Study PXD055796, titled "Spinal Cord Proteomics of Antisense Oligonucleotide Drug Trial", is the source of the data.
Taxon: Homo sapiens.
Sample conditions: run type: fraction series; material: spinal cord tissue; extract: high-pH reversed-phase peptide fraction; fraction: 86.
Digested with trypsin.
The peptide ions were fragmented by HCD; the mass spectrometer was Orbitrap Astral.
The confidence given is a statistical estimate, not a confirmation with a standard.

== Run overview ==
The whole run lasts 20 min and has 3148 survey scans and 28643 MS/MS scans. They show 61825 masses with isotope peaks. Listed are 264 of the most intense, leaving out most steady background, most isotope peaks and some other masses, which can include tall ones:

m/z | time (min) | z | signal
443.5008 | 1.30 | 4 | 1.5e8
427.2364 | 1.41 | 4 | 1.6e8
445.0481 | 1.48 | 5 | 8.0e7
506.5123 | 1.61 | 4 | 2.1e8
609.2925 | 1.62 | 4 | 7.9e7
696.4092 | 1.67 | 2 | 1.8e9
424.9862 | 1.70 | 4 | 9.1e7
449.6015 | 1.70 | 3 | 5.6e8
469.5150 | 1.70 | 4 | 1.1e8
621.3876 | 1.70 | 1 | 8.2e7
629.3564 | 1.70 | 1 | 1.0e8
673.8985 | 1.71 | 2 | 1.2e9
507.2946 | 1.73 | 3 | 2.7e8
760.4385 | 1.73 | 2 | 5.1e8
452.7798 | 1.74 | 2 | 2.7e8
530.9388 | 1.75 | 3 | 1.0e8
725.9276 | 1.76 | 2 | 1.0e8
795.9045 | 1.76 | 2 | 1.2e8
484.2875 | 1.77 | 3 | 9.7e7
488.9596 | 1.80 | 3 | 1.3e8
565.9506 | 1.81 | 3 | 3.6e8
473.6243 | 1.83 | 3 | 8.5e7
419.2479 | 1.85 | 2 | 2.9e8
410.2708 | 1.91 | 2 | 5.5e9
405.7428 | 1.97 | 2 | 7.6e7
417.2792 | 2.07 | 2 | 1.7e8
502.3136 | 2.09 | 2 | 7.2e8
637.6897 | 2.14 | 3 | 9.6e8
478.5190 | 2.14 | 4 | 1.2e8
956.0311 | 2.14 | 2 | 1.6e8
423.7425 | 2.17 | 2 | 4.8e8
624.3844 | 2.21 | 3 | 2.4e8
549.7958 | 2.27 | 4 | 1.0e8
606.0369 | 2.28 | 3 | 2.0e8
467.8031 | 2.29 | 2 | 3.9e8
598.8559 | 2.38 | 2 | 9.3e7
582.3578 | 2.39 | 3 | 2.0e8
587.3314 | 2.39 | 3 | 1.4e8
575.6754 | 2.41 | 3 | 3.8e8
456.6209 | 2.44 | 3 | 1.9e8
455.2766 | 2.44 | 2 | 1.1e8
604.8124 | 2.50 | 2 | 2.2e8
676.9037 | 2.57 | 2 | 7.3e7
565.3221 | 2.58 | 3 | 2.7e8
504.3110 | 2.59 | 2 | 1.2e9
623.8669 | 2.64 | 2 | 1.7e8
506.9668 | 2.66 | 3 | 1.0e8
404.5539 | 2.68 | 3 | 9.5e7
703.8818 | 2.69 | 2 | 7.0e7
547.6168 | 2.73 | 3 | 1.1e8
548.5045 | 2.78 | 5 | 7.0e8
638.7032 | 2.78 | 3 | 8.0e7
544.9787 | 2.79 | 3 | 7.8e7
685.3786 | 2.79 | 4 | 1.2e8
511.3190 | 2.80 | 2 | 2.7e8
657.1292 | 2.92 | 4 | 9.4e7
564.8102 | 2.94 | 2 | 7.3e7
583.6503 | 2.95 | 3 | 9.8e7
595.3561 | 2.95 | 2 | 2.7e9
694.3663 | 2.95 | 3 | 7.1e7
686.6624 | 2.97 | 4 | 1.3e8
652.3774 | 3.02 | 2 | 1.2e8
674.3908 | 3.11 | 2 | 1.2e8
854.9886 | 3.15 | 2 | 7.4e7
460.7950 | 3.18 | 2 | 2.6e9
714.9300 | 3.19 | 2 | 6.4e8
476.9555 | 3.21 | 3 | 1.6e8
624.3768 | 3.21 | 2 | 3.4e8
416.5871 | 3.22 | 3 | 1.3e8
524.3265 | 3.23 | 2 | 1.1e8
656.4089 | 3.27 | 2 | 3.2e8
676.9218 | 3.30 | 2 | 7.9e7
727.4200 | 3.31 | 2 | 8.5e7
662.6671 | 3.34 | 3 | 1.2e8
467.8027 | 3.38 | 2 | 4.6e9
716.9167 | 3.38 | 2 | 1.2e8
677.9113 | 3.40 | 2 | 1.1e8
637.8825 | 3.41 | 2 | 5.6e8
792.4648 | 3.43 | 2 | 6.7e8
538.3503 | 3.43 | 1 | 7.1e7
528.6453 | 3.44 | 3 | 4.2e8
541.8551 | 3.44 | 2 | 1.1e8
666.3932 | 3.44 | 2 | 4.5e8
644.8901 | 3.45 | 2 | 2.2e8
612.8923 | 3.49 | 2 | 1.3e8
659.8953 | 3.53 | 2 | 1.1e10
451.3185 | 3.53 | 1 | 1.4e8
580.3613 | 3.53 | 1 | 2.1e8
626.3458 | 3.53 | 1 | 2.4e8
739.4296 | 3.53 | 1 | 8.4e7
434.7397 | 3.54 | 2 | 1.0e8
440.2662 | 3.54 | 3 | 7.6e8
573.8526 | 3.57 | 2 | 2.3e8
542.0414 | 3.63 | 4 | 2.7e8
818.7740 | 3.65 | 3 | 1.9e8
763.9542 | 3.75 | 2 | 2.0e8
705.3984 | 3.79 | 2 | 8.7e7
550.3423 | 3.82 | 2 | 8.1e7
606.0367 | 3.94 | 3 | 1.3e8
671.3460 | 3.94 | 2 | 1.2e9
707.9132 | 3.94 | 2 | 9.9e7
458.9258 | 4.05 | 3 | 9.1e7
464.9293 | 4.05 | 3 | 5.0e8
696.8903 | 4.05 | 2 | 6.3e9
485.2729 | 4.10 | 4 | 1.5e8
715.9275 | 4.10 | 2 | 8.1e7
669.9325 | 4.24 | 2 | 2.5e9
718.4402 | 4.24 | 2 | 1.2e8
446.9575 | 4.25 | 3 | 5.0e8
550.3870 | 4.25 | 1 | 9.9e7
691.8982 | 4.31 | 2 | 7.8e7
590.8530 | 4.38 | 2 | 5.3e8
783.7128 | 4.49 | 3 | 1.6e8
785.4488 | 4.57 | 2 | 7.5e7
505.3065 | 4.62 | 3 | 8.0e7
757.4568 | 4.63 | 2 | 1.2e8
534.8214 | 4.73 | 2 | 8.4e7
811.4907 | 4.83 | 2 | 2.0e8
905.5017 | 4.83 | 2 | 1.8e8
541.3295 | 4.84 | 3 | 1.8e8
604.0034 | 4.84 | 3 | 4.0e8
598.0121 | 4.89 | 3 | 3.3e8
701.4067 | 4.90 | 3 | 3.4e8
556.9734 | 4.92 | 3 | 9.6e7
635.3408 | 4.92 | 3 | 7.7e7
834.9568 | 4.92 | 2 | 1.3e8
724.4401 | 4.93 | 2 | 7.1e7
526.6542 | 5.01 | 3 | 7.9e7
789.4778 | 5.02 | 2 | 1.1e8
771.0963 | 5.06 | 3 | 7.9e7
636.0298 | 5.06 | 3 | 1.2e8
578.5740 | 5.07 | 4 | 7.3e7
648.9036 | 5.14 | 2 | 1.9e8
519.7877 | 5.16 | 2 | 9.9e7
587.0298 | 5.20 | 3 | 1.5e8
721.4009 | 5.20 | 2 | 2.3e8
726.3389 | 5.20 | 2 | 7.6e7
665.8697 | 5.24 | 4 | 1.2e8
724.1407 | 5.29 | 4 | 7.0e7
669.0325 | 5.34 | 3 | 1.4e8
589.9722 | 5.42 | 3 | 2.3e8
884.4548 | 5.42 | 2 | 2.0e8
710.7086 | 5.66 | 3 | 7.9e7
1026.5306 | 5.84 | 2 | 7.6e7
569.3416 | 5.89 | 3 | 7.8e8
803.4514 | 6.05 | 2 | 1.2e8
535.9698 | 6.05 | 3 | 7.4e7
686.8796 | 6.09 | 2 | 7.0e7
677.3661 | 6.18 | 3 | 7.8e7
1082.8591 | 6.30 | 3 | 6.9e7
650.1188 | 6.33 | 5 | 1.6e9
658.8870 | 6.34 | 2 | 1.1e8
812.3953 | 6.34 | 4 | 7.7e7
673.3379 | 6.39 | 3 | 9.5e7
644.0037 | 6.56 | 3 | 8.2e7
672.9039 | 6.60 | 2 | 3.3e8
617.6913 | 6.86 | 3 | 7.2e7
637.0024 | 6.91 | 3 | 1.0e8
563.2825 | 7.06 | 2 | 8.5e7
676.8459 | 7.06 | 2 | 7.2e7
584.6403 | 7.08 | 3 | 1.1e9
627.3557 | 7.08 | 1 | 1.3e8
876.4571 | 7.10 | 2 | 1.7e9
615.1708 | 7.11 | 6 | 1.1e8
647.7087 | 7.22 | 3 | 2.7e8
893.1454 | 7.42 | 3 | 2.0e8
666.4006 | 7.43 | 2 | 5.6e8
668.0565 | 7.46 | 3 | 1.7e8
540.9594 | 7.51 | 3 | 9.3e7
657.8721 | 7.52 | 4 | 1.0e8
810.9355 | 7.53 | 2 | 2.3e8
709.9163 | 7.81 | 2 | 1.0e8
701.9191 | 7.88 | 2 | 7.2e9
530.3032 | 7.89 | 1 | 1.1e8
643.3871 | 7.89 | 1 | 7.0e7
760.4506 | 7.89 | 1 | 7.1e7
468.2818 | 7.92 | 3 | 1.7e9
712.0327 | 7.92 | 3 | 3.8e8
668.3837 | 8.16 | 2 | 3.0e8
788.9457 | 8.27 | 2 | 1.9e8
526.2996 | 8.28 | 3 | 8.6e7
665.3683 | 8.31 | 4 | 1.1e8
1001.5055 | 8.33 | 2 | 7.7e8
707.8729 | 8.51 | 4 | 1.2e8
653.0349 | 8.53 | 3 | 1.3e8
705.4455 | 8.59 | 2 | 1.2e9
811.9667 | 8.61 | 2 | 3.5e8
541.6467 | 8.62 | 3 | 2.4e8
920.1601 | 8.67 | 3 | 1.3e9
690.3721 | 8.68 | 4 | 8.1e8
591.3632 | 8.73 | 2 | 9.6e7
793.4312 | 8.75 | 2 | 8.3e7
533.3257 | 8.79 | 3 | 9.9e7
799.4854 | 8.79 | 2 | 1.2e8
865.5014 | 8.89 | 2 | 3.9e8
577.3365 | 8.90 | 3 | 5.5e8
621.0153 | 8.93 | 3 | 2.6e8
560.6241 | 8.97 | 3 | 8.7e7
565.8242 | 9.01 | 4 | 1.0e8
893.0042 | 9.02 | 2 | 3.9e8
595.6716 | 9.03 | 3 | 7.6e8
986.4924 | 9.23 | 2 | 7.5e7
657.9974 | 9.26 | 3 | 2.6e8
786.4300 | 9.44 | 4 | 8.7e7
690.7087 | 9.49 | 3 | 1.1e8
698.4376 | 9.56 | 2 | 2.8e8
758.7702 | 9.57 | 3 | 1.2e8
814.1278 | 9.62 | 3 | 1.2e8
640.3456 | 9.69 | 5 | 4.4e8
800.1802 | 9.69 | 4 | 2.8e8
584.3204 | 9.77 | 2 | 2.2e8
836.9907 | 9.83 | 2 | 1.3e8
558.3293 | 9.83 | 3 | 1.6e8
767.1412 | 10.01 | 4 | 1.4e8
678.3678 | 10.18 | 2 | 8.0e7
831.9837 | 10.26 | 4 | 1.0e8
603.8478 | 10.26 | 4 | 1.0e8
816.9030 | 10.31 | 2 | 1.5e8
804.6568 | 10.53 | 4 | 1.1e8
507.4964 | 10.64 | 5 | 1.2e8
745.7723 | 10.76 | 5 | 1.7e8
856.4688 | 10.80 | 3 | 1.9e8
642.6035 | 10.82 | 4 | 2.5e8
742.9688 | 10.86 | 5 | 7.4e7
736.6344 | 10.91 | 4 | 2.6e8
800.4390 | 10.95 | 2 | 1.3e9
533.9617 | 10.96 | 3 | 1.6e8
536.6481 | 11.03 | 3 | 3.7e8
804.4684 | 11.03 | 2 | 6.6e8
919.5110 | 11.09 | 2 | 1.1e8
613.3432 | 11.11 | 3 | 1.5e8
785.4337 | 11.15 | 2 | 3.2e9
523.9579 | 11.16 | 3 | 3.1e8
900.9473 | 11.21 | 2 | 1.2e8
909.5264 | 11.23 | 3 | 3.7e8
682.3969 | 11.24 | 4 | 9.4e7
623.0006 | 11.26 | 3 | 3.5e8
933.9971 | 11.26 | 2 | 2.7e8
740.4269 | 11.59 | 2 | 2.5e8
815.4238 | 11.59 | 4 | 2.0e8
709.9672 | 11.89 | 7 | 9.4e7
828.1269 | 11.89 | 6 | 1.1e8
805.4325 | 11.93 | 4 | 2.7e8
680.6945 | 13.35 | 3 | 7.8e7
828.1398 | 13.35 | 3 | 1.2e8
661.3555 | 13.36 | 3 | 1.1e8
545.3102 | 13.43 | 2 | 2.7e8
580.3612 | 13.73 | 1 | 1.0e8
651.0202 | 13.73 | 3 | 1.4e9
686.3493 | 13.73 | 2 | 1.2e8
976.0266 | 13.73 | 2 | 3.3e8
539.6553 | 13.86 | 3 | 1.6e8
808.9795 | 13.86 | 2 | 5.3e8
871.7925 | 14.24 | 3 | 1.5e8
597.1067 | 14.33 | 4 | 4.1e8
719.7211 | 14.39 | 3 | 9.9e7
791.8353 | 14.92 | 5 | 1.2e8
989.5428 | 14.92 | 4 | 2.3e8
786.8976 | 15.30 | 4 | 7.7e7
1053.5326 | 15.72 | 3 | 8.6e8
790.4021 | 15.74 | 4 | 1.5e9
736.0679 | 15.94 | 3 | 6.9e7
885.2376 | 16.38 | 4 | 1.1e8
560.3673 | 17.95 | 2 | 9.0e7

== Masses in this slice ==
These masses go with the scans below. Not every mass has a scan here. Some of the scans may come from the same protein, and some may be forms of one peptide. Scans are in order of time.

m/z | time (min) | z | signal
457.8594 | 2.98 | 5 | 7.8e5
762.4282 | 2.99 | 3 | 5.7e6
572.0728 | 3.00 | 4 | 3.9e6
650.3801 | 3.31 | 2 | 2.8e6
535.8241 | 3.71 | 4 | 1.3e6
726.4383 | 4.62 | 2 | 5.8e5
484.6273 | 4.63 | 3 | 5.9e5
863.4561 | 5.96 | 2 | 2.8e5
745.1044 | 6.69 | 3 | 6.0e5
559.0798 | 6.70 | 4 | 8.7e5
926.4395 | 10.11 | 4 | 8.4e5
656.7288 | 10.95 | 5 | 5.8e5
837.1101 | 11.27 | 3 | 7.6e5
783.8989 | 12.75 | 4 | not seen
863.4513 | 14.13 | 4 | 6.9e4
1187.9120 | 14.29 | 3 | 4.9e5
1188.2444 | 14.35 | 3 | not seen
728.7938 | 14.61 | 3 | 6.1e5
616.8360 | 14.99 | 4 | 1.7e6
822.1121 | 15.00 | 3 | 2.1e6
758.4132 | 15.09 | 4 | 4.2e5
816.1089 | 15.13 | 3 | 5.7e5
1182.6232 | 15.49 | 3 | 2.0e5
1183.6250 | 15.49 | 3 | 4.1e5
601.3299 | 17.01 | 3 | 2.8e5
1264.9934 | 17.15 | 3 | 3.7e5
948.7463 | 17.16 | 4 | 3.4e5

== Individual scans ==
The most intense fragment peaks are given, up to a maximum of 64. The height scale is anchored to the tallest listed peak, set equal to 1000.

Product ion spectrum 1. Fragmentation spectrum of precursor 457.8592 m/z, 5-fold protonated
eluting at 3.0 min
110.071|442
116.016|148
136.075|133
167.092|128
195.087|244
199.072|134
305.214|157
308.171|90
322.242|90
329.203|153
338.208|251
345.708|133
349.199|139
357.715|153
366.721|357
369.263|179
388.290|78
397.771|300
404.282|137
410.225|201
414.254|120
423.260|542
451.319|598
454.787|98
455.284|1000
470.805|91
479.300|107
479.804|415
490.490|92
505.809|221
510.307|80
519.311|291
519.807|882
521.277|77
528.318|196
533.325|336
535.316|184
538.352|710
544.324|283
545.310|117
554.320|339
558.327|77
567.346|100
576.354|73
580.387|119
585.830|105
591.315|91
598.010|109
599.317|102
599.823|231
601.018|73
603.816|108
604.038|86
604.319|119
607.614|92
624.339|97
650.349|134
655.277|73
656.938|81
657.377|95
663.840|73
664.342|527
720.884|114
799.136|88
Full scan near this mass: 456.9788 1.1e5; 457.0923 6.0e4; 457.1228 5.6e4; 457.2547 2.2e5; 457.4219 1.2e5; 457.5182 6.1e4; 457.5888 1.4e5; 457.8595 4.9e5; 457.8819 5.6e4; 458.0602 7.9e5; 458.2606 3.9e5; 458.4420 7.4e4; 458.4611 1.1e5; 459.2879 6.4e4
Ranking:
1) [TMTpro]-K[TMTpro]GDEC[Carbamidomethyl]ELLGHSK[TMTpro] (99%)
Protein: Elongation factor Tu, mitochondrial (TUFM, P49411)
Ion assignments:
  110.071 Imm-H
  167.092 internal GH-CO
  195.087 internal GH
  305.214 cleaved tag
  308.171 internal LGH
  329.203 y3-H2O++
  338.208 y3++
  357.715 y4-H2O++
  366.721 y4++
  369.263 b1++
  397.771 b2++
  414.254 y5-H2O++
  423.260 y5++
  451.319 y1
  455.284 b3++
  479.804 y6++
  519.807 b4++
  535.316 y7-H2O++
  538.352 y2
  544.324 y7++
  599.823 b5++
  624.339 y8++
  664.342 b6++
  720.884 b7++

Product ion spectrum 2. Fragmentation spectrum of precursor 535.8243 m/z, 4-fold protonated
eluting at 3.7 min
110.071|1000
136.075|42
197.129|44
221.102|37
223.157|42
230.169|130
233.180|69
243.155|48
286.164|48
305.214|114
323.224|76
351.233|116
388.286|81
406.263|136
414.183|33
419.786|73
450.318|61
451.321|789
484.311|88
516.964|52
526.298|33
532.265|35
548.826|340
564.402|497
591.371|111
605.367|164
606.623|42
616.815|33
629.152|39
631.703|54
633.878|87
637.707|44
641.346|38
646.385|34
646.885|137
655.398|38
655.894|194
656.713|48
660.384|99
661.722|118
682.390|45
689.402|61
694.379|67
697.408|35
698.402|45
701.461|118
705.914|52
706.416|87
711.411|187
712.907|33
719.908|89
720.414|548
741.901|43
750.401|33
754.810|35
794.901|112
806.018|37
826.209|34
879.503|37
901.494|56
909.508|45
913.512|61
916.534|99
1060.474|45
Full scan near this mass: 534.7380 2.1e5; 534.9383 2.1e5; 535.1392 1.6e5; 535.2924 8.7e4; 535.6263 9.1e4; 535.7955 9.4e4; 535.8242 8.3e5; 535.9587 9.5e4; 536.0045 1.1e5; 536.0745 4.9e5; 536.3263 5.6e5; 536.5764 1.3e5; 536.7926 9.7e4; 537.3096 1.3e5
Ranking:
1) [TMTpro]-TK[TMTpro]EELTEHIK[TMTpro] (99%)
Protein: cTAGE family member 15 (CTAGE15, A4D2H0) (or a close relative)
Ion assignments:
  110.071 Imm-H
  305.214 cleaved tag
  351.233 y3++
  406.263 b1
  419.786 b2++
  451.321 y1
  484.311 b3++
  526.298 b8+++
  548.826 b4++
  564.402 y2
  605.367 b5++
  646.885 b6-H2O++
  655.894 b6++
  701.461 y3
  711.411 b7-H2O++
  720.414 b7++

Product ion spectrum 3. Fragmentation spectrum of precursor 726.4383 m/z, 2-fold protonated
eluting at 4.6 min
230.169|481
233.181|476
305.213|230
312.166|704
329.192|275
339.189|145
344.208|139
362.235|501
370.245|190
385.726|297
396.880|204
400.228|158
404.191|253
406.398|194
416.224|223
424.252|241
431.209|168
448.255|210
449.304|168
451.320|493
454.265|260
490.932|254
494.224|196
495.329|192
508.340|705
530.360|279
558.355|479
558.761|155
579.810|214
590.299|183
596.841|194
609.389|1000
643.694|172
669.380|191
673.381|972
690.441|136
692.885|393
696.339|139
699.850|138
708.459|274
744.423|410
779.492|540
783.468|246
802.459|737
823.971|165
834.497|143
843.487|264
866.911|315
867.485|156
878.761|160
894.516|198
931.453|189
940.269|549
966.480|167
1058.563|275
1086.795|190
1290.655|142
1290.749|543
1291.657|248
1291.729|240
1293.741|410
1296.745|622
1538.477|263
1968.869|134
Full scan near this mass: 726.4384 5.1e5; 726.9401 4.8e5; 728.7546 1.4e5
Ranking:
1) [TMTpro]-GPVDAVTGK[TMTpro] (99%)
Protein: Plexin-B3 (PLXNB3, Q9ULL4)
Ion assignments:
  305.213 cleaved tag
  362.235 b1
  451.320 y1
  508.340 y2
  530.360 a3
  558.355 b3
  609.389 y3
  673.381 b4
  690.441 y4-H2O
  708.459 y4
  744.423 b5
  779.492 y5
  843.487 b6
  894.516 y6

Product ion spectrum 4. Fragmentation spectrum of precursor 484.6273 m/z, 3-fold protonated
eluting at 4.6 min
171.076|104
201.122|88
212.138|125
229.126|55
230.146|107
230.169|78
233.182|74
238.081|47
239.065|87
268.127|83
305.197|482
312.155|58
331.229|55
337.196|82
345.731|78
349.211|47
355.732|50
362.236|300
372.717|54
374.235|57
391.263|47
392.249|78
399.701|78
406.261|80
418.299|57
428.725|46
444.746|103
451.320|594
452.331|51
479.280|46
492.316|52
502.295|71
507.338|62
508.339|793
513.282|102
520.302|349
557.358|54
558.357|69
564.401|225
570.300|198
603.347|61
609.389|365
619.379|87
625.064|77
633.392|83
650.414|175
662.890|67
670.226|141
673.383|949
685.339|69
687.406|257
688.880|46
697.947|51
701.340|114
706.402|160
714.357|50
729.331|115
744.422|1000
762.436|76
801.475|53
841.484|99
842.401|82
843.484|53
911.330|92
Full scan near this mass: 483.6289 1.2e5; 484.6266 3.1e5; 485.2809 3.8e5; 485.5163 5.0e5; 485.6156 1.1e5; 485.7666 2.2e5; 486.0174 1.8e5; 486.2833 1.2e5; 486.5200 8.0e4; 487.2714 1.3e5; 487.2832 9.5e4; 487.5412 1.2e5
Same neutral mass as scan 3, at another charge and at about the same time. The peaks in common include that scan's b1, b3, b4, b5, b6, y1, y2 and y3.
Ranking:
1) [TMTpro]-GPVDAVTGK[TMTpro] (99%)
Protein: Plexin-B3 (PLXNB3, Q9ULL4)
Ion assignments:
  201.122 internal VT
  305.197 y3++
  312.155 internal PVD
  345.731 y4-H2O++
  362.236 b1
  451.320 y1
  508.339 y2
  558.357 b3
  609.389 y3
  673.383 b4
  744.422 b5
  843.484 b6

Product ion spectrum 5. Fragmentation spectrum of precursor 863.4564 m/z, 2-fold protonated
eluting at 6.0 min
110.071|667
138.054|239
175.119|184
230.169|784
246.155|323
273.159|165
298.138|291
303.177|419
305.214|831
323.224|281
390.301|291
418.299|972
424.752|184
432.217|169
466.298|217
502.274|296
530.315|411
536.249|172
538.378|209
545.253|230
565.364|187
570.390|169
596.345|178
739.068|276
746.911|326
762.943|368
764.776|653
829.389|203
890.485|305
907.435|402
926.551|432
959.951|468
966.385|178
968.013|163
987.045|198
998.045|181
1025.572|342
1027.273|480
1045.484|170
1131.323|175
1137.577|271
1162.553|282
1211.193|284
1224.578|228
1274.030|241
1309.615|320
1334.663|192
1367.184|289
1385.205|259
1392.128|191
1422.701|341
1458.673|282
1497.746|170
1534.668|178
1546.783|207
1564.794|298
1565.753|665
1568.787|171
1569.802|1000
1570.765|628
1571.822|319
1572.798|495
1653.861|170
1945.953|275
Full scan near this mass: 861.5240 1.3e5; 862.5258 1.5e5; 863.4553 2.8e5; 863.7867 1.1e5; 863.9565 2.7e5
Ranking:
1) [TMTpro]-LFVGSGVSGGEEGAR (85%)
Protein: 6-phosphogluconate dehydrogenase, decarboxylating (PGD, P52209)
Ion assignments:
  175.119 y1
  246.155 y2
  303.177 y3
  305.214 cleaved tag
  390.301 a1
  418.299 b1
  432.217 y4
  565.364 b2

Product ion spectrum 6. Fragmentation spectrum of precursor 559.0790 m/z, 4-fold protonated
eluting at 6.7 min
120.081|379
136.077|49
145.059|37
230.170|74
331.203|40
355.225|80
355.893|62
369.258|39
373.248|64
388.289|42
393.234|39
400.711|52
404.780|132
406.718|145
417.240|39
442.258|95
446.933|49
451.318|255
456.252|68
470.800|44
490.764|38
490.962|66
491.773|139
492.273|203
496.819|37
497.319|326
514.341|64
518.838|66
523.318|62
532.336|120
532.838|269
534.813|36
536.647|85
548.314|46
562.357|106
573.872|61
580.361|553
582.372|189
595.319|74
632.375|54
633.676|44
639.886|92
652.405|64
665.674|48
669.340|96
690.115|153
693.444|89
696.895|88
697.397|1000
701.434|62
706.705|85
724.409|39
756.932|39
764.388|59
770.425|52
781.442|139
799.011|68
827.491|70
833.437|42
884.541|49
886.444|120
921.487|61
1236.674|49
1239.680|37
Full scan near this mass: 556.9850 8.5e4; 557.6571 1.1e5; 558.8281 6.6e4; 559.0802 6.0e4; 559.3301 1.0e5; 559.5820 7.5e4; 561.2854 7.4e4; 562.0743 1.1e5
Ranking:
1) [TMTpro]-K[TMTpro]AGQAVDDFIEK[TMTpro] (99%)
Protein: 6-phosphogluconate dehydrogenase, decarboxylating (PGD, P52209)
Ion assignments:
  120.081 Imm-F
  369.258 b1++
  404.780 b2++
  451.318 y1
  497.319 b4++
  532.838 b5++
  580.361 y2
  582.372 b6++
  639.886 b7++
  693.444 y3
  697.397 b8++

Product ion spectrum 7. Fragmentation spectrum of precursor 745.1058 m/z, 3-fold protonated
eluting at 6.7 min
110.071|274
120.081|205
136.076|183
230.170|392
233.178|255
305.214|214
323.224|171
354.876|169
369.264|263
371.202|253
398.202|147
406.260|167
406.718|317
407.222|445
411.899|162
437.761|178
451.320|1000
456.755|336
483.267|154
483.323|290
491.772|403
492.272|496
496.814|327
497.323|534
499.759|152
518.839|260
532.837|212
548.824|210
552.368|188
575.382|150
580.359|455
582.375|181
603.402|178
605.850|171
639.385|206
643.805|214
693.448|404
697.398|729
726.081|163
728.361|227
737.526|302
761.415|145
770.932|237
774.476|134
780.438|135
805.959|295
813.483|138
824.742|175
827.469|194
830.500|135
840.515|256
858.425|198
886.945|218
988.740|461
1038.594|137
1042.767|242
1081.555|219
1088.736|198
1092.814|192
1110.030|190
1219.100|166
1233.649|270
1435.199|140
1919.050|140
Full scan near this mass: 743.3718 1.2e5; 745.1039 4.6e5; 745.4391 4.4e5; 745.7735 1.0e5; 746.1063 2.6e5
The same neutral mass as scan 6, at another charge and at about the same time. Recurring here: scan 6's b1++, b4++, b5++, b6++, b8++, y1, y2 and y3.
Ranking:
1) [TMTpro]-K[TMTpro]AGQAVDDFIEK[TMTpro] (99%)
Protein: 6-phosphogluconate dehydrogenase, decarboxylating (PGD, P52209)
Ion assignments:
  120.081 Imm-F
  305.214 cleaved tag
  369.264 b1++
  451.320 y1
  497.323 b4++
  532.837 b5++
  580.359 y2
  582.375 b6++
  693.448 y3
  697.398 b8++
  737.526 b1
  770.932 b9++
  827.469 b10++
  840.515 y4

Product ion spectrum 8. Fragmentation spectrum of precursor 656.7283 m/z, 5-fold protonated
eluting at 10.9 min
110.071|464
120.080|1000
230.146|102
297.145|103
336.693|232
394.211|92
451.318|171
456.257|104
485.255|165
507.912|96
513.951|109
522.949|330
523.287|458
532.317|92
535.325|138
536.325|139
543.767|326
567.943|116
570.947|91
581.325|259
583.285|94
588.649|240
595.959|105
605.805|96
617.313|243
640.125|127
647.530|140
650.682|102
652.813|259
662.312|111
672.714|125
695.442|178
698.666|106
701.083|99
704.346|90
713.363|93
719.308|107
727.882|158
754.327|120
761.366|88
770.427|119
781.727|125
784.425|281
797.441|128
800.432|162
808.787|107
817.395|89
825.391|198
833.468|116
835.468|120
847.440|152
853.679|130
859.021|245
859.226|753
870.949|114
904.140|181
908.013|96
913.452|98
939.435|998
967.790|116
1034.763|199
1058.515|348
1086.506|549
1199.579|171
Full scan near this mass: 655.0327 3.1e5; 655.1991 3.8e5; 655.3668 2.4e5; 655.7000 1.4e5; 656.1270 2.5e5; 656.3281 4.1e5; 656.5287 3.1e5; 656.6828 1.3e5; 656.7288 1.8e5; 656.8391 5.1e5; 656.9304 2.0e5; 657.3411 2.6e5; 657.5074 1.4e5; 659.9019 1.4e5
Ranking: unknown

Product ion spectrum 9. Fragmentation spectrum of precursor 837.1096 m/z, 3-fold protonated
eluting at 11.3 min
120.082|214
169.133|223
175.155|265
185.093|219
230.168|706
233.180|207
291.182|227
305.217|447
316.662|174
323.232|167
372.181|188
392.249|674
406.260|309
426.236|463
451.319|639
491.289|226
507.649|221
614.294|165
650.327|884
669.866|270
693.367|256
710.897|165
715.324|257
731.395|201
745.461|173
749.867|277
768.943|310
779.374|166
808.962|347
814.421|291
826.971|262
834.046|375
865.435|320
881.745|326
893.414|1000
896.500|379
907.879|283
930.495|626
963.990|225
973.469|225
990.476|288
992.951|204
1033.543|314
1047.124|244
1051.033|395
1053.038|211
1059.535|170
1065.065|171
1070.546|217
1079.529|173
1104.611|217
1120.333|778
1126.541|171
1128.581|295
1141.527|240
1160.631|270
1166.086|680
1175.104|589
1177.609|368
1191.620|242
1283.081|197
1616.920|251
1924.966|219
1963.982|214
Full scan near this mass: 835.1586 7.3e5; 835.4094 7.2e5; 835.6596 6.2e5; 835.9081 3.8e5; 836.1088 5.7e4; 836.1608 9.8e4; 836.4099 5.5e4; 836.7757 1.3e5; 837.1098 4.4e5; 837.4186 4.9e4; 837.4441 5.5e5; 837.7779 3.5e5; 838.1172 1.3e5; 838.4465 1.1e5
Ranking: unidentified

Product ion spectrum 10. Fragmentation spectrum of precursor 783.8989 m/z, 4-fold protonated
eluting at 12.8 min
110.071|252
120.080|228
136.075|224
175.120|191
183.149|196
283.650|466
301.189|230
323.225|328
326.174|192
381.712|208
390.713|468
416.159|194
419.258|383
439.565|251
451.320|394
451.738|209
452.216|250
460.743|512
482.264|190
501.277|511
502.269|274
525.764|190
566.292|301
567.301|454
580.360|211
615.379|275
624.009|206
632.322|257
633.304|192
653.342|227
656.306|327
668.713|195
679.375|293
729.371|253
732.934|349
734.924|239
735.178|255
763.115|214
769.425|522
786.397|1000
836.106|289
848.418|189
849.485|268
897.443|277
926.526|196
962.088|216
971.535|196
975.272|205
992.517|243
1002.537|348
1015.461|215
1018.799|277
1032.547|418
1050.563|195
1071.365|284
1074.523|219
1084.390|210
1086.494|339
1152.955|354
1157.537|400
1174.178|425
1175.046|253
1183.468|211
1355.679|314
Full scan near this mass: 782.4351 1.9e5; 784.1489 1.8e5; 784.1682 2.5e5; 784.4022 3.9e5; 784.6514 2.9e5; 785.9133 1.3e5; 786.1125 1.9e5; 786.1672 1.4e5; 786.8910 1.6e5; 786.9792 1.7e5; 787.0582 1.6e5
Ranking:
1) [TMTpro]-NM[Oxidation]ITGTAPLDGC[Carbamidomethyl]ILVVAANDGPMPQTR (90%)
Protein: Elongation factor Tu, mitochondrial (TUFM, P49411)
Ion assignments:
  175.120 y1
  326.174 internal PLD
  419.258 b1
  501.277 y4
  566.292 b2
  615.379 b3-CH4SO
  632.322 y5
  656.306 internal PLDGC[Carbamidomethyl]I
  679.375 b3
  729.371 y6
  786.397 y7
  992.517 b7-NH3
  1015.461 y9
  1086.494 y10
  1157.537 y11
  1355.679 y13

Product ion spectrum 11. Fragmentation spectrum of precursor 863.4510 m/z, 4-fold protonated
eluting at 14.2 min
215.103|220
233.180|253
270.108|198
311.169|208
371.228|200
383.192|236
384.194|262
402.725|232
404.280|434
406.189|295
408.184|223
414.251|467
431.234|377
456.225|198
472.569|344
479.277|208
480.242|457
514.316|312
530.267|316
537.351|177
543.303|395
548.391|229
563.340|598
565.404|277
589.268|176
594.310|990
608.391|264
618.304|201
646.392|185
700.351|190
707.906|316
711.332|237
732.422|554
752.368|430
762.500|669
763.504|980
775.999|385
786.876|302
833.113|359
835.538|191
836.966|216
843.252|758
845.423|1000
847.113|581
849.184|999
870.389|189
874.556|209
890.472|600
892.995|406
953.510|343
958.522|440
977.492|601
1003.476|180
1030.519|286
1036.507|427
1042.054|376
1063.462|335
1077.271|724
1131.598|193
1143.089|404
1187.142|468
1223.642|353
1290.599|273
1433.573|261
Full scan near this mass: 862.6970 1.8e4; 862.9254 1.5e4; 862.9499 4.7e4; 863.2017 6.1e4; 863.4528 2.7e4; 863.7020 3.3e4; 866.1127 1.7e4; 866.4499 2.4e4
Ranking:
1) [TMTpro]-SSDPLGDTASN[Deamidated]LGSAVDELMRHQPTLK[TMTpro] as its M+2 isotope (40%)
2) [TMTpro]-SSDPLGDTASNLGSAVDELMRHQ[Deamidated]PTLK[TMTpro] as its M+2 isotope (15%)
Protein: E3 ubiquitin-protein ligase HUWE1 (HUWE1, Q7Z6Z7), if the peptide is right
Ion assignments (first sequence):
  479.277 b2
  514.316 y6++
  594.310 b3
  762.500 y4
  763.504 y4 iso1

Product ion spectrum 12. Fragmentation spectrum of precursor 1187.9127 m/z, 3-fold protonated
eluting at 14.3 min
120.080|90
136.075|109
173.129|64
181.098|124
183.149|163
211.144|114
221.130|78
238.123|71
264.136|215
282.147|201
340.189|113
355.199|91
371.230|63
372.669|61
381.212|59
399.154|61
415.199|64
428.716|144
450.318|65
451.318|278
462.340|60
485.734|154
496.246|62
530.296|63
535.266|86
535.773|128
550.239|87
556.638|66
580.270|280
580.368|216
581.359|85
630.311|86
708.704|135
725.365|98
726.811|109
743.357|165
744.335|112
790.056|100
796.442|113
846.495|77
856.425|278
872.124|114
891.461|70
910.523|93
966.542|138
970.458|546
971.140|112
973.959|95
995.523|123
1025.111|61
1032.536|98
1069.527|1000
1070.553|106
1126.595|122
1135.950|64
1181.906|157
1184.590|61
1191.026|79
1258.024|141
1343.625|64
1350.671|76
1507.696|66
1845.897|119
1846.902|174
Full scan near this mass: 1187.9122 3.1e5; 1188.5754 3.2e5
Ranking:
1) [TMTpro]-C[Carbamidomethyl]DYINVPTTVFTPLEYGC[Carbamidomethyl]C[Carbamidomethyl]GLSEEK[TMTpro] as its M+1 isotope (99%)
Protein: Thioredoxin reductase 3 (TXNRD3, Q86VQ6)
Ion assignments:
  120.080 Imm-F
  136.075 Imm-Y
  183.149 internal PL-CO
  211.144 internal PL
  340.189 internal PLE
  355.199 y3++
  451.318 y1
  580.270 b2
  580.368 y2
  796.442 y4
  856.425 b4
  966.542 y6
  970.458 b5
  973.959 y14++
  1069.527 b6
  1126.595 y7
  1181.906 prec-NH3+++
  1343.625 y9
  1350.671 b9-H2O
  1845.897 y13
  1846.902 y13 iso1

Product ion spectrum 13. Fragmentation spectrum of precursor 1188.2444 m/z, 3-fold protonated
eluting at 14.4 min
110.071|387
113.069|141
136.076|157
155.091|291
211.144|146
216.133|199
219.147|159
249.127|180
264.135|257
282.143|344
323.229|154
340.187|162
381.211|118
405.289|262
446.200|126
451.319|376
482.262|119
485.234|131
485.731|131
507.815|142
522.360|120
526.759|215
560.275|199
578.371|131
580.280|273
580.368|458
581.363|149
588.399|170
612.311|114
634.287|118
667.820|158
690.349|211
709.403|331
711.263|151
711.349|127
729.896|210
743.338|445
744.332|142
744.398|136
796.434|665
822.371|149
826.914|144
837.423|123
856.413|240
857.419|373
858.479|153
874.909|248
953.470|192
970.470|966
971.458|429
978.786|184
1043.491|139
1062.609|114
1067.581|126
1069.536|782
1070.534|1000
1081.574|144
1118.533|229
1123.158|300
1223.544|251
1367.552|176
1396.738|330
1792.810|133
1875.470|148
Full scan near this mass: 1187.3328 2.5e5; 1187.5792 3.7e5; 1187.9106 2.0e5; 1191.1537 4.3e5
Ranking:
1) [TMTpro]-C[Carbamidomethyl]DYINVPTTVFTPLEYGC[Carbamidomethyl]C[Carbamidomethyl]GLSEEK[TMTpro] as its M+2 isotope (90%)
Protein: Thioredoxin reductase 3 (TXNRD3, Q86VQ6)
Ion assignments:
  136.076 Imm-Y
  340.187 internal PLE
  451.319 y1
  560.275 internal PLEYG
  580.280 b2
  580.368 y2
  709.403 y3
  743.338 b3
  796.434 y4
  856.413 b4
  857.419 b4 iso1
  874.909 y12++
  970.470 b5
  1069.536 b6
  1070.534 b6 iso1

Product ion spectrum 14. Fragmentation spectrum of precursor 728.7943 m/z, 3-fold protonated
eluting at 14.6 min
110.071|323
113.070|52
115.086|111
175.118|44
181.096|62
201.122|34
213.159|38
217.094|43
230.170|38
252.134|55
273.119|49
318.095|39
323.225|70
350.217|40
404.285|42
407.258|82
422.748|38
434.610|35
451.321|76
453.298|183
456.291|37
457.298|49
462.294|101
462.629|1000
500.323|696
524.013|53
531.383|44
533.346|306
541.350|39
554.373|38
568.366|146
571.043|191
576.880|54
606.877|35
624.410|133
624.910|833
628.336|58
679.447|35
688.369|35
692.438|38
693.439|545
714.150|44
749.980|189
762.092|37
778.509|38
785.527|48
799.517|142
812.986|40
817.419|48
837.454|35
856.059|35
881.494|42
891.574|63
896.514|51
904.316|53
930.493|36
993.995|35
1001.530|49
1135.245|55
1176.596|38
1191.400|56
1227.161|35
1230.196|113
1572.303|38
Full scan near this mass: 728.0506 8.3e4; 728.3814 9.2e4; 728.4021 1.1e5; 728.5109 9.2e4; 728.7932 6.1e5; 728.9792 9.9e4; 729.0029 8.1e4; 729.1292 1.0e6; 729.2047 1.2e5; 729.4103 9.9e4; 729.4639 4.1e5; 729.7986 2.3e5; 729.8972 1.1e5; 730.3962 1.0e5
Ranking: unassigned

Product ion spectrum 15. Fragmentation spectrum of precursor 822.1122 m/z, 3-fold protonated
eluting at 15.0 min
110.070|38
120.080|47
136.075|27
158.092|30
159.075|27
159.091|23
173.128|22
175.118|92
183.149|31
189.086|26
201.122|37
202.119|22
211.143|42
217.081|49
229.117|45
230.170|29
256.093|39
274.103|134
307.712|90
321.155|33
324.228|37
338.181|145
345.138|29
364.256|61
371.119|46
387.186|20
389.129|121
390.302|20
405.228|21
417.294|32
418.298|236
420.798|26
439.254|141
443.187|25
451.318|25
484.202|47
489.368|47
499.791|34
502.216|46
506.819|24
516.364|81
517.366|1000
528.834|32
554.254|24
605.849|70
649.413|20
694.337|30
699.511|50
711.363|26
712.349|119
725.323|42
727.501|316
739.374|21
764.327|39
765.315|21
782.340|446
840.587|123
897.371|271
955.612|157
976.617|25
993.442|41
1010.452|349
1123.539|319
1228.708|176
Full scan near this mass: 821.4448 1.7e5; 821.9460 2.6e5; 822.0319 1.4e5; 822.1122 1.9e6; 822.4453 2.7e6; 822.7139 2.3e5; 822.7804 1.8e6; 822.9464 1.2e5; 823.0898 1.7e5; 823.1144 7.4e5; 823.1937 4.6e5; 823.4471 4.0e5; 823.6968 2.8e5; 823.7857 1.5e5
Ranking:
1) [TMTpro]-LVPLLDTGDIIIDGGNSEYR (99%)
Protein: 6-phosphogluconate dehydrogenase, decarboxylating (PGD, P52209)
Ion assignments:
  136.075 Imm-Y
  158.092 y1-NH3
  159.075 internal TG
  175.118 y1
  183.149 internal PL-CO
  189.086 internal DT-CO
  201.122 internal LD-CO
  211.143 internal PL
  217.081 internal DT
  229.117 internal LD
  256.093 internal DTG-H2O
  274.103 internal DTG
  321.155 y2-NH3
  324.228 internal PLL
  338.181 y2
  387.186 internal LDTG
  389.129 internal DTGD
  390.302 a1
  418.298 b1
  439.254 internal PLLD
  489.368 a2
  517.366 b2
  554.254 y4
  699.511 a4
  725.323 y6
  727.501 b4
  764.327 y7-H2O
  765.315 y7-NH3
  782.340 y7
  840.587 b5
  897.371 y8
  955.612 b6
  1010.452 y9
  1123.539 y10
  1228.708 b9

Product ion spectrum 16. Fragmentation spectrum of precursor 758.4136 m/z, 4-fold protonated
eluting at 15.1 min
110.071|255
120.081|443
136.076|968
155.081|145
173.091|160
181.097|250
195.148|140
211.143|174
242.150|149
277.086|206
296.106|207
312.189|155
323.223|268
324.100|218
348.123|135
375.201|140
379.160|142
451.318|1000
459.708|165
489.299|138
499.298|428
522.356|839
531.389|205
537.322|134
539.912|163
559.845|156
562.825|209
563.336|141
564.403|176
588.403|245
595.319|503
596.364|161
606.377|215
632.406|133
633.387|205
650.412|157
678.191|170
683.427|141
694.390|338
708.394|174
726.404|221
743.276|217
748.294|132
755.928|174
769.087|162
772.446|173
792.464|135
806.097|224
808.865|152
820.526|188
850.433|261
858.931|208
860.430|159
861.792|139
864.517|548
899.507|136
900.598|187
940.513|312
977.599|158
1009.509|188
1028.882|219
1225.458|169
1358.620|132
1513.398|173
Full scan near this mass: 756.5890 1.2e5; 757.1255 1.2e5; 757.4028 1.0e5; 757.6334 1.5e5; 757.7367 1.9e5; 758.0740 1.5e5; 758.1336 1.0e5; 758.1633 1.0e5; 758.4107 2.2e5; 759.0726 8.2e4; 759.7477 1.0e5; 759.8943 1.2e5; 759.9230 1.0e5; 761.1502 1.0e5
Ranking:
1) [TMTpro]-AIVFEIM[Oxidation]EAGEPTGPILGAEALPGGLR as its M+2 isotope (50%)
Protein: Microtubule-associated protein 1A (MAP1A, P78559), if the peptide is right
Ion assignments:
  120.081 Imm-F
  499.298 y5
  588.403 b3
  683.427 y7
  864.517 b5
  940.513 y10
  977.599 b6

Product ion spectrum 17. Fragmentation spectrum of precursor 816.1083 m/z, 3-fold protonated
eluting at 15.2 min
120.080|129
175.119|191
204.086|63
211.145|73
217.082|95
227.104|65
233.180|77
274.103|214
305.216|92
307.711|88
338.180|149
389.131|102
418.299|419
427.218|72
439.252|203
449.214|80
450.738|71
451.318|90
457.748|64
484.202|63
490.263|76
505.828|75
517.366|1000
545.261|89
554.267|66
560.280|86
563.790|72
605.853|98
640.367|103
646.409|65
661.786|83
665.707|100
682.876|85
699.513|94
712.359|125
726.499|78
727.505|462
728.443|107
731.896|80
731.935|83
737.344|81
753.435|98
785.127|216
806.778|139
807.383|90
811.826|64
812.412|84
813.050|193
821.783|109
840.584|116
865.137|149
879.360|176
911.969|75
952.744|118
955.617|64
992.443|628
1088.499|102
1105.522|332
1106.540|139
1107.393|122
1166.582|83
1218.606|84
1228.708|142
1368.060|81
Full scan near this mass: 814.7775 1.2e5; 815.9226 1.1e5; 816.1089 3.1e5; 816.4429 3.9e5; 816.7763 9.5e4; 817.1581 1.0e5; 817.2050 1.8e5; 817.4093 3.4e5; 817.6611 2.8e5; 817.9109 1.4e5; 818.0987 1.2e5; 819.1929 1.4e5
Compared with scan 15, this peptide measures about 18.01 Da lighter. Recurring here: scan 15's b1, b2, b4, b5, b6, b9, y1 and y2. Shifted by that mass: that scan's y8 to 879.360, y9 to 992.443, y10 to 1105.522.
Ranking:
1) [TMTpro]-LVPLLDTGDIIIDGGNSE[Dehydrated]YR (50%)
2) [TMTpro]-LVPLLDTGDIIID[Dehydrated]GGNSEYR (20%)
3) [TMTpro]-LVPLLDTGDIIIDGGNS[Dehydrated]EYR (20%)
Protein: 6-phosphogluconate dehydrogenase, decarboxylating (PGD, P52209)
Ion assignments (first sequence):
  175.119 y1
  211.145 internal PL
  217.082 internal DT
  274.103 internal DTG
  305.216 cleaved tag
  338.180 y2
  389.131 internal DTGD
  418.299 b1
  439.252 internal PLLD
  449.214 y3
  517.366 b2
  727.505 b4
  737.344 y14-H2O++
  840.584 b5
  879.360 y8
  955.617 b6
  992.443 y9
  1088.499 y10-NH3
  1105.522 y10
  1218.606 y11
  1228.708 b9

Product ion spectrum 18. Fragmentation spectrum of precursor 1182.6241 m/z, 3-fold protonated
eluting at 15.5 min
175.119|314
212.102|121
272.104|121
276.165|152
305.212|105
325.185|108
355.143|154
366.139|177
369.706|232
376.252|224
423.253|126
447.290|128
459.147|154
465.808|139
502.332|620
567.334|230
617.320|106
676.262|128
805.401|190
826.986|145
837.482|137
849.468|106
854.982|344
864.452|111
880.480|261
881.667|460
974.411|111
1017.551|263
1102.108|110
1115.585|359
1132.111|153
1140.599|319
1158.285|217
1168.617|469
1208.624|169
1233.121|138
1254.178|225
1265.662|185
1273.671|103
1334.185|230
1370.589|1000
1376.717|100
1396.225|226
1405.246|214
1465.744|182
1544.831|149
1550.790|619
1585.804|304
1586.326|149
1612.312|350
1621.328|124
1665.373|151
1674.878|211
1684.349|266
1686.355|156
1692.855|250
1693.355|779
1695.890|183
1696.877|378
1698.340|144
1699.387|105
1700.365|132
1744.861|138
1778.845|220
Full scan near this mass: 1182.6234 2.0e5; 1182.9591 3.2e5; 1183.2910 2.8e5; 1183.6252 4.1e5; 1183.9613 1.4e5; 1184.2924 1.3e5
Ranking:
1) [TMTpro]-AAAGYAAC[Carbamidomethyl]LLPGAGARPEVEALDASLEDLLTR (90%)
Protein: Biogenesis of lysosome-related organelles complex 1 subunit 4 (BLOC1S4, Q9NUP1)
Ion assignments:
  175.119 y1
  276.165 y2
  305.212 cleaved tag
  376.252 b1
  447.290 b2
  502.332 y4
  880.480 b7
  1017.551 y9
  1115.585 b20++
  1140.599 y22++
  1396.225 y27-NH3++
  1544.831 y14
  1585.804 y31++
  1686.355 b31++

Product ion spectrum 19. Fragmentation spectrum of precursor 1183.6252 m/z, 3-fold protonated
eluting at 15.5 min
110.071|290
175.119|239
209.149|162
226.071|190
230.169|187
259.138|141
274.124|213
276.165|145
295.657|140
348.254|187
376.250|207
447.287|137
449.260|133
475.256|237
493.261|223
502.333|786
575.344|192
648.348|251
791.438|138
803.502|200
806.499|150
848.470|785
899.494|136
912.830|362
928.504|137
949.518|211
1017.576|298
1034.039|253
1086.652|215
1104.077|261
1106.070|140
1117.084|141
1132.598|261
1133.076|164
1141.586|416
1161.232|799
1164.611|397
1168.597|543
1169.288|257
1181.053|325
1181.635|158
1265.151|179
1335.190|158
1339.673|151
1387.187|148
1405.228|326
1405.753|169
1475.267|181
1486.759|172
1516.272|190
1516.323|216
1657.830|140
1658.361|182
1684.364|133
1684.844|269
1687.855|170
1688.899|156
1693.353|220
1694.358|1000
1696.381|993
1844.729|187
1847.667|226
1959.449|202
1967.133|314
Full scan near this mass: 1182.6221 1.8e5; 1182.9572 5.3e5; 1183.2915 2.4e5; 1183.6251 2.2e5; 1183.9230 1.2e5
Ranking:
1) [TMTpro]-AAAGYAAC[Carbamidomethyl]LLPGAGARPEVEALDASLEDLLTR as its M+3 isotope (90%)
Protein: Biogenesis of lysosome-related organelles complex 1 subunit 4 (BLOC1S4, Q9NUP1)
Ion assignments:
  175.119 y1
  259.138 y2-NH3
  276.165 y2
  348.254 a1
  376.250 b1
  447.287 b2
  502.333 y4
  575.344 b4
  791.438 b6-H2O
  928.504 y8-H2O
  1265.151 b23++
  1335.190 b25-H2O++

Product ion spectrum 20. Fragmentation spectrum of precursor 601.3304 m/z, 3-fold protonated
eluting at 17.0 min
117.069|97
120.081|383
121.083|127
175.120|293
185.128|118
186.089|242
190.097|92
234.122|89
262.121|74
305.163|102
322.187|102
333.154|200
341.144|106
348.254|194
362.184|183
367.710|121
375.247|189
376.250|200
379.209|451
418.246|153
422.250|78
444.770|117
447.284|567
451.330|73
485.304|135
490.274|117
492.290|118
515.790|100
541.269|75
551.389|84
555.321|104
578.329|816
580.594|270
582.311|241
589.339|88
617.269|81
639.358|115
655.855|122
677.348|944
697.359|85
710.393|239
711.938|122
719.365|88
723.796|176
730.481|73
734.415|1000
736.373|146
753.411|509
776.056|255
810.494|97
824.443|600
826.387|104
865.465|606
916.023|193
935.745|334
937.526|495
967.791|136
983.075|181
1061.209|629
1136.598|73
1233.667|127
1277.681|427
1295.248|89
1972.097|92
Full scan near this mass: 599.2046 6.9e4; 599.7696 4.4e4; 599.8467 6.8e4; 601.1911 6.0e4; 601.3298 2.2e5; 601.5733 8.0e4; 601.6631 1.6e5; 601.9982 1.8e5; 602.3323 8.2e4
Ranking:
1) [TMTpro]-AAMVGMLANFLGFR (99%)
Protein: Angiotensinogen (AGT, P01019)
Ion assignments:
  120.081 Imm-F
  175.120 y1
  185.128 internal LA
  186.089 internal AN
  234.122 internal NF-CO
  262.121 internal NF
  305.163 y2-NH3
  322.187 y2
  333.154 internal ANF
  348.254 a1
  362.184 y3-NH3
  376.250 b1
  379.209 y3
  447.284 b2
  492.290 y4
  578.329 b3
  639.358 y5
  734.415 b5
  736.373 y6-NH3
  753.411 y6
  824.443 y7
  865.465 b6
  937.526 y8

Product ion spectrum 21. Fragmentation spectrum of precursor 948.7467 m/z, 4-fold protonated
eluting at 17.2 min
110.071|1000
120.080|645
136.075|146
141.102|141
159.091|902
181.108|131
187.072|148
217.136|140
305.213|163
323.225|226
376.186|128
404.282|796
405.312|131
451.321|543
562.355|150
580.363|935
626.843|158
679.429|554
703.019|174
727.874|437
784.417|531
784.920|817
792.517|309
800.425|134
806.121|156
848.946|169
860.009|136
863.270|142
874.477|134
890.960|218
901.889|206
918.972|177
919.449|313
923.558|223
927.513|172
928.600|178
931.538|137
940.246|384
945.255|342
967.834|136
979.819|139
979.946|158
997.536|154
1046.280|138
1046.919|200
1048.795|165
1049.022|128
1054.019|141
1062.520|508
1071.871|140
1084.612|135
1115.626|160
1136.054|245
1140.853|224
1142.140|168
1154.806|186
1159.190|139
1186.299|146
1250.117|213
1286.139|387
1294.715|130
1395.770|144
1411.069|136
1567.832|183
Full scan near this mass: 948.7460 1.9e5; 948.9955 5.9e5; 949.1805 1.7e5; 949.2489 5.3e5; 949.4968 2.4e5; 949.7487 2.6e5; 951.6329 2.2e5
Ranking:
1) [TMTpro]-VPVSEGLEHSDLPDGTGEFLDAWLMLVEK[TMTpro] (99%)
Protein: E3 ubiquitin-protein ligase HUWE1 (HUWE1, Q7Z6Z7)
Ion assignments:
  110.071 Imm-H
  120.080 Imm-F
  159.091 Imm-W
  187.072 internal EG
  305.213 cleaved tag
  376.186 internal FLD
  404.282 b1
  451.321 y1
  562.355 y2-H2O
  580.363 y2
  626.843 b9++
  679.429 y3
  727.874 b11++
  784.417 b12++
  784.920 b12++ iso1
  792.517 y4
  918.972 b15++
  923.558 y5
  1062.520 b18++
  1115.626 b8
  1136.054 b19++
  1250.117 b21++
  1567.832 b12

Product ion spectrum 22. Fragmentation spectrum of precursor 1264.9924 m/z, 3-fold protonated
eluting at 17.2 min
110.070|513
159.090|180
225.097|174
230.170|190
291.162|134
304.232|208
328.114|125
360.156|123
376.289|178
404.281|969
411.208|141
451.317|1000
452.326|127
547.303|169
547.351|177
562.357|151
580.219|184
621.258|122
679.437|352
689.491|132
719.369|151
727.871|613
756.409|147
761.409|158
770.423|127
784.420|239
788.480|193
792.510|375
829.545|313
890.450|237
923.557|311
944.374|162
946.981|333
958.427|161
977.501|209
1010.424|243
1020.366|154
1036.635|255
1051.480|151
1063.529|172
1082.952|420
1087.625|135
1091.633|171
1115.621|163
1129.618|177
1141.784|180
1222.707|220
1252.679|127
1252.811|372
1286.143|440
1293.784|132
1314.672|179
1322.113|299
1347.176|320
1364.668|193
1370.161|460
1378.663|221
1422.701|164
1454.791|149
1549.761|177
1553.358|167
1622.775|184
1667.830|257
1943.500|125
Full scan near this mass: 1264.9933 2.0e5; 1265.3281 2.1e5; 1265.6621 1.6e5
Ranking:
1) [TMTpro]-VPVSEGLEHSDLPDGTGEFLDAWLMLVEK[TMTpro] as its M+1 isotope (90%)
Protein: E3 ubiquitin-protein ligase HUWE1 (HUWE1, Q7Z6Z7)
Ion assignments:
  110.070 Imm-H
  159.090 Imm-W
  376.289 a1
  404.281 b1
  451.317 y1
  562.357 y2-H2O
  679.437 y3
  727.871 b11++
  784.420 b12++
  792.510 y4
  890.450 b14++
  923.557 y5
  1036.635 y6
  1087.625 a8
  1115.621 b8
  1222.707 y7
  1252.679 b9
  1378.663 b23++

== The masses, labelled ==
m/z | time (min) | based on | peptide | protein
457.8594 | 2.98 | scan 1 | [TMTpro]-K[TMTpro]GDEC[Carbamidomethyl]ELLGHSK[TMTpro] | TUFM
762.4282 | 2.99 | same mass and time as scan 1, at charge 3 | [TMTpro]-K[TMTpro]GDEC[Carbamidomethyl]ELLGHSK[TMTpro] | TUFM
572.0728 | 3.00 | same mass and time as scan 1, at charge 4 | [TMTpro]-K[TMTpro]GDEC[Carbamidomethyl]ELLGHSK[TMTpro] | TUFM
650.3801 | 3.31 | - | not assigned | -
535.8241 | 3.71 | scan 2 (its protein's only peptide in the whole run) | [TMTpro]-TK[TMTpro]EELTEHIK[TMTpro] | CTAGE15 (or a close relative) (rests on one peptide)
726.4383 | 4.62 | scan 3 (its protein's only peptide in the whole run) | [TMTpro]-GPVDAVTGK[TMTpro] | PLXNB3 (rests on one peptide)
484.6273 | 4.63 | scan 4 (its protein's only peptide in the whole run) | [TMTpro]-GPVDAVTGK[TMTpro] | PLXNB3 (rests on one peptide)
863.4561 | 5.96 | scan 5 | [TMTpro]-LFVGSGVSGGEEGAR | PGD
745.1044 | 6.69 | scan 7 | [TMTpro]-K[TMTpro]AGQAVDDFIEK[TMTpro] | PGD
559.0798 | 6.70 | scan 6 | [TMTpro]-K[TMTpro]AGQAVDDFIEK[TMTpro] | PGD
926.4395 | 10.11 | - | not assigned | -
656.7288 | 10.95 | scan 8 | not assigned | -
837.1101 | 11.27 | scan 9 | not assigned | -
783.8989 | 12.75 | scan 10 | [TMTpro]-NM[Oxidation]ITGTAPLDGC[Carbamidomethyl]ILVVAANDGPMPQTR | TUFM
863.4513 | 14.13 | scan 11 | [TMTpro]-SSDPLGDTASN[Deamidated]LGSAVDELMRHQPTLK[TMTpro] as its M+2 isotope (only a guess) | HUWE1, if the peptide is right
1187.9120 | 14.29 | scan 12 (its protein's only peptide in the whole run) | [TMTpro]-C[Carbamidomethyl]DYINVPTTVFTPLEYGC[Carbamidomethyl]C[Carbamidomethyl]GLSEEK[TMTpro] as its M+1 isotope | TXNRD3 (rests on one peptide)
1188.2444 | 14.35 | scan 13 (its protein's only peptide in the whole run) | [TMTpro]-C[Carbamidomethyl]DYINVPTTVFTPLEYGC[Carbamidomethyl]C[Carbamidomethyl]GLSEEK[TMTpro] as its M+2 isotope | TXNRD3 (rests on one peptide)
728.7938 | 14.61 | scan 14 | not assigned | -
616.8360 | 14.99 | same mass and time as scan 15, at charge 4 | [TMTpro]-LVPLLDTGDIIIDGGNSEYR | PGD
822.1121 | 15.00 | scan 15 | [TMTpro]-LVPLLDTGDIIIDGGNSEYR | PGD
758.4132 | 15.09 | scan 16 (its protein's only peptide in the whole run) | [TMTpro]-AIVFEIM[Oxidation]EAGEPTGPILGAEALPGGLR as its M+2 isotope (uncertain) | MAP1A, if the peptide is right (rests on one peptide)
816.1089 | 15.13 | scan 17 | [TMTpro]-LVPLLDTGDIIIDGGNSE[Dehydrated]YR (site uncertain) | PGD
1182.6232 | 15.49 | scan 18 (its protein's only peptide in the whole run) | [TMTpro]-AAAGYAAC[Carbamidomethyl]LLPGAGARPEVEALDASLEDLLTR | BLOC1S4 (rests on one peptide)
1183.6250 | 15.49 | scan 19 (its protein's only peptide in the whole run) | [TMTpro]-AAAGYAAC[Carbamidomethyl]LLPGAGARPEVEALDASLEDLLTR as its M+3 isotope | BLOC1S4 (rests on one peptide)
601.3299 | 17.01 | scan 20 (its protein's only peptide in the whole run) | [TMTpro]-AAMVGMLANFLGFR | AGT (rests on one peptide)
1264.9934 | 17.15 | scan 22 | [TMTpro]-VPVSEGLEHSDLPDGTGEFLDAWLMLVEK[TMTpro] as its M+1 isotope | HUWE1
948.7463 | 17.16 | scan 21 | [TMTpro]-VPVSEGLEHSDLPDGTGEFLDAWLMLVEK[TMTpro] | HUWE1

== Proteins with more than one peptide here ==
- Scans 1 and 10: 2 peptides of Elongation factor Tu, mitochondrial (TUFM, P49411). These scans cover residues 139-165 and 289-300 of its 455 residues.
- Scans 5, 6, 7, 15 and 17: 3 peptides of 6-phosphogluconate dehydrogenase, decarboxylating (PGD, P52209). These scans cover residues 76-107 and 122-136 of its 483 residues.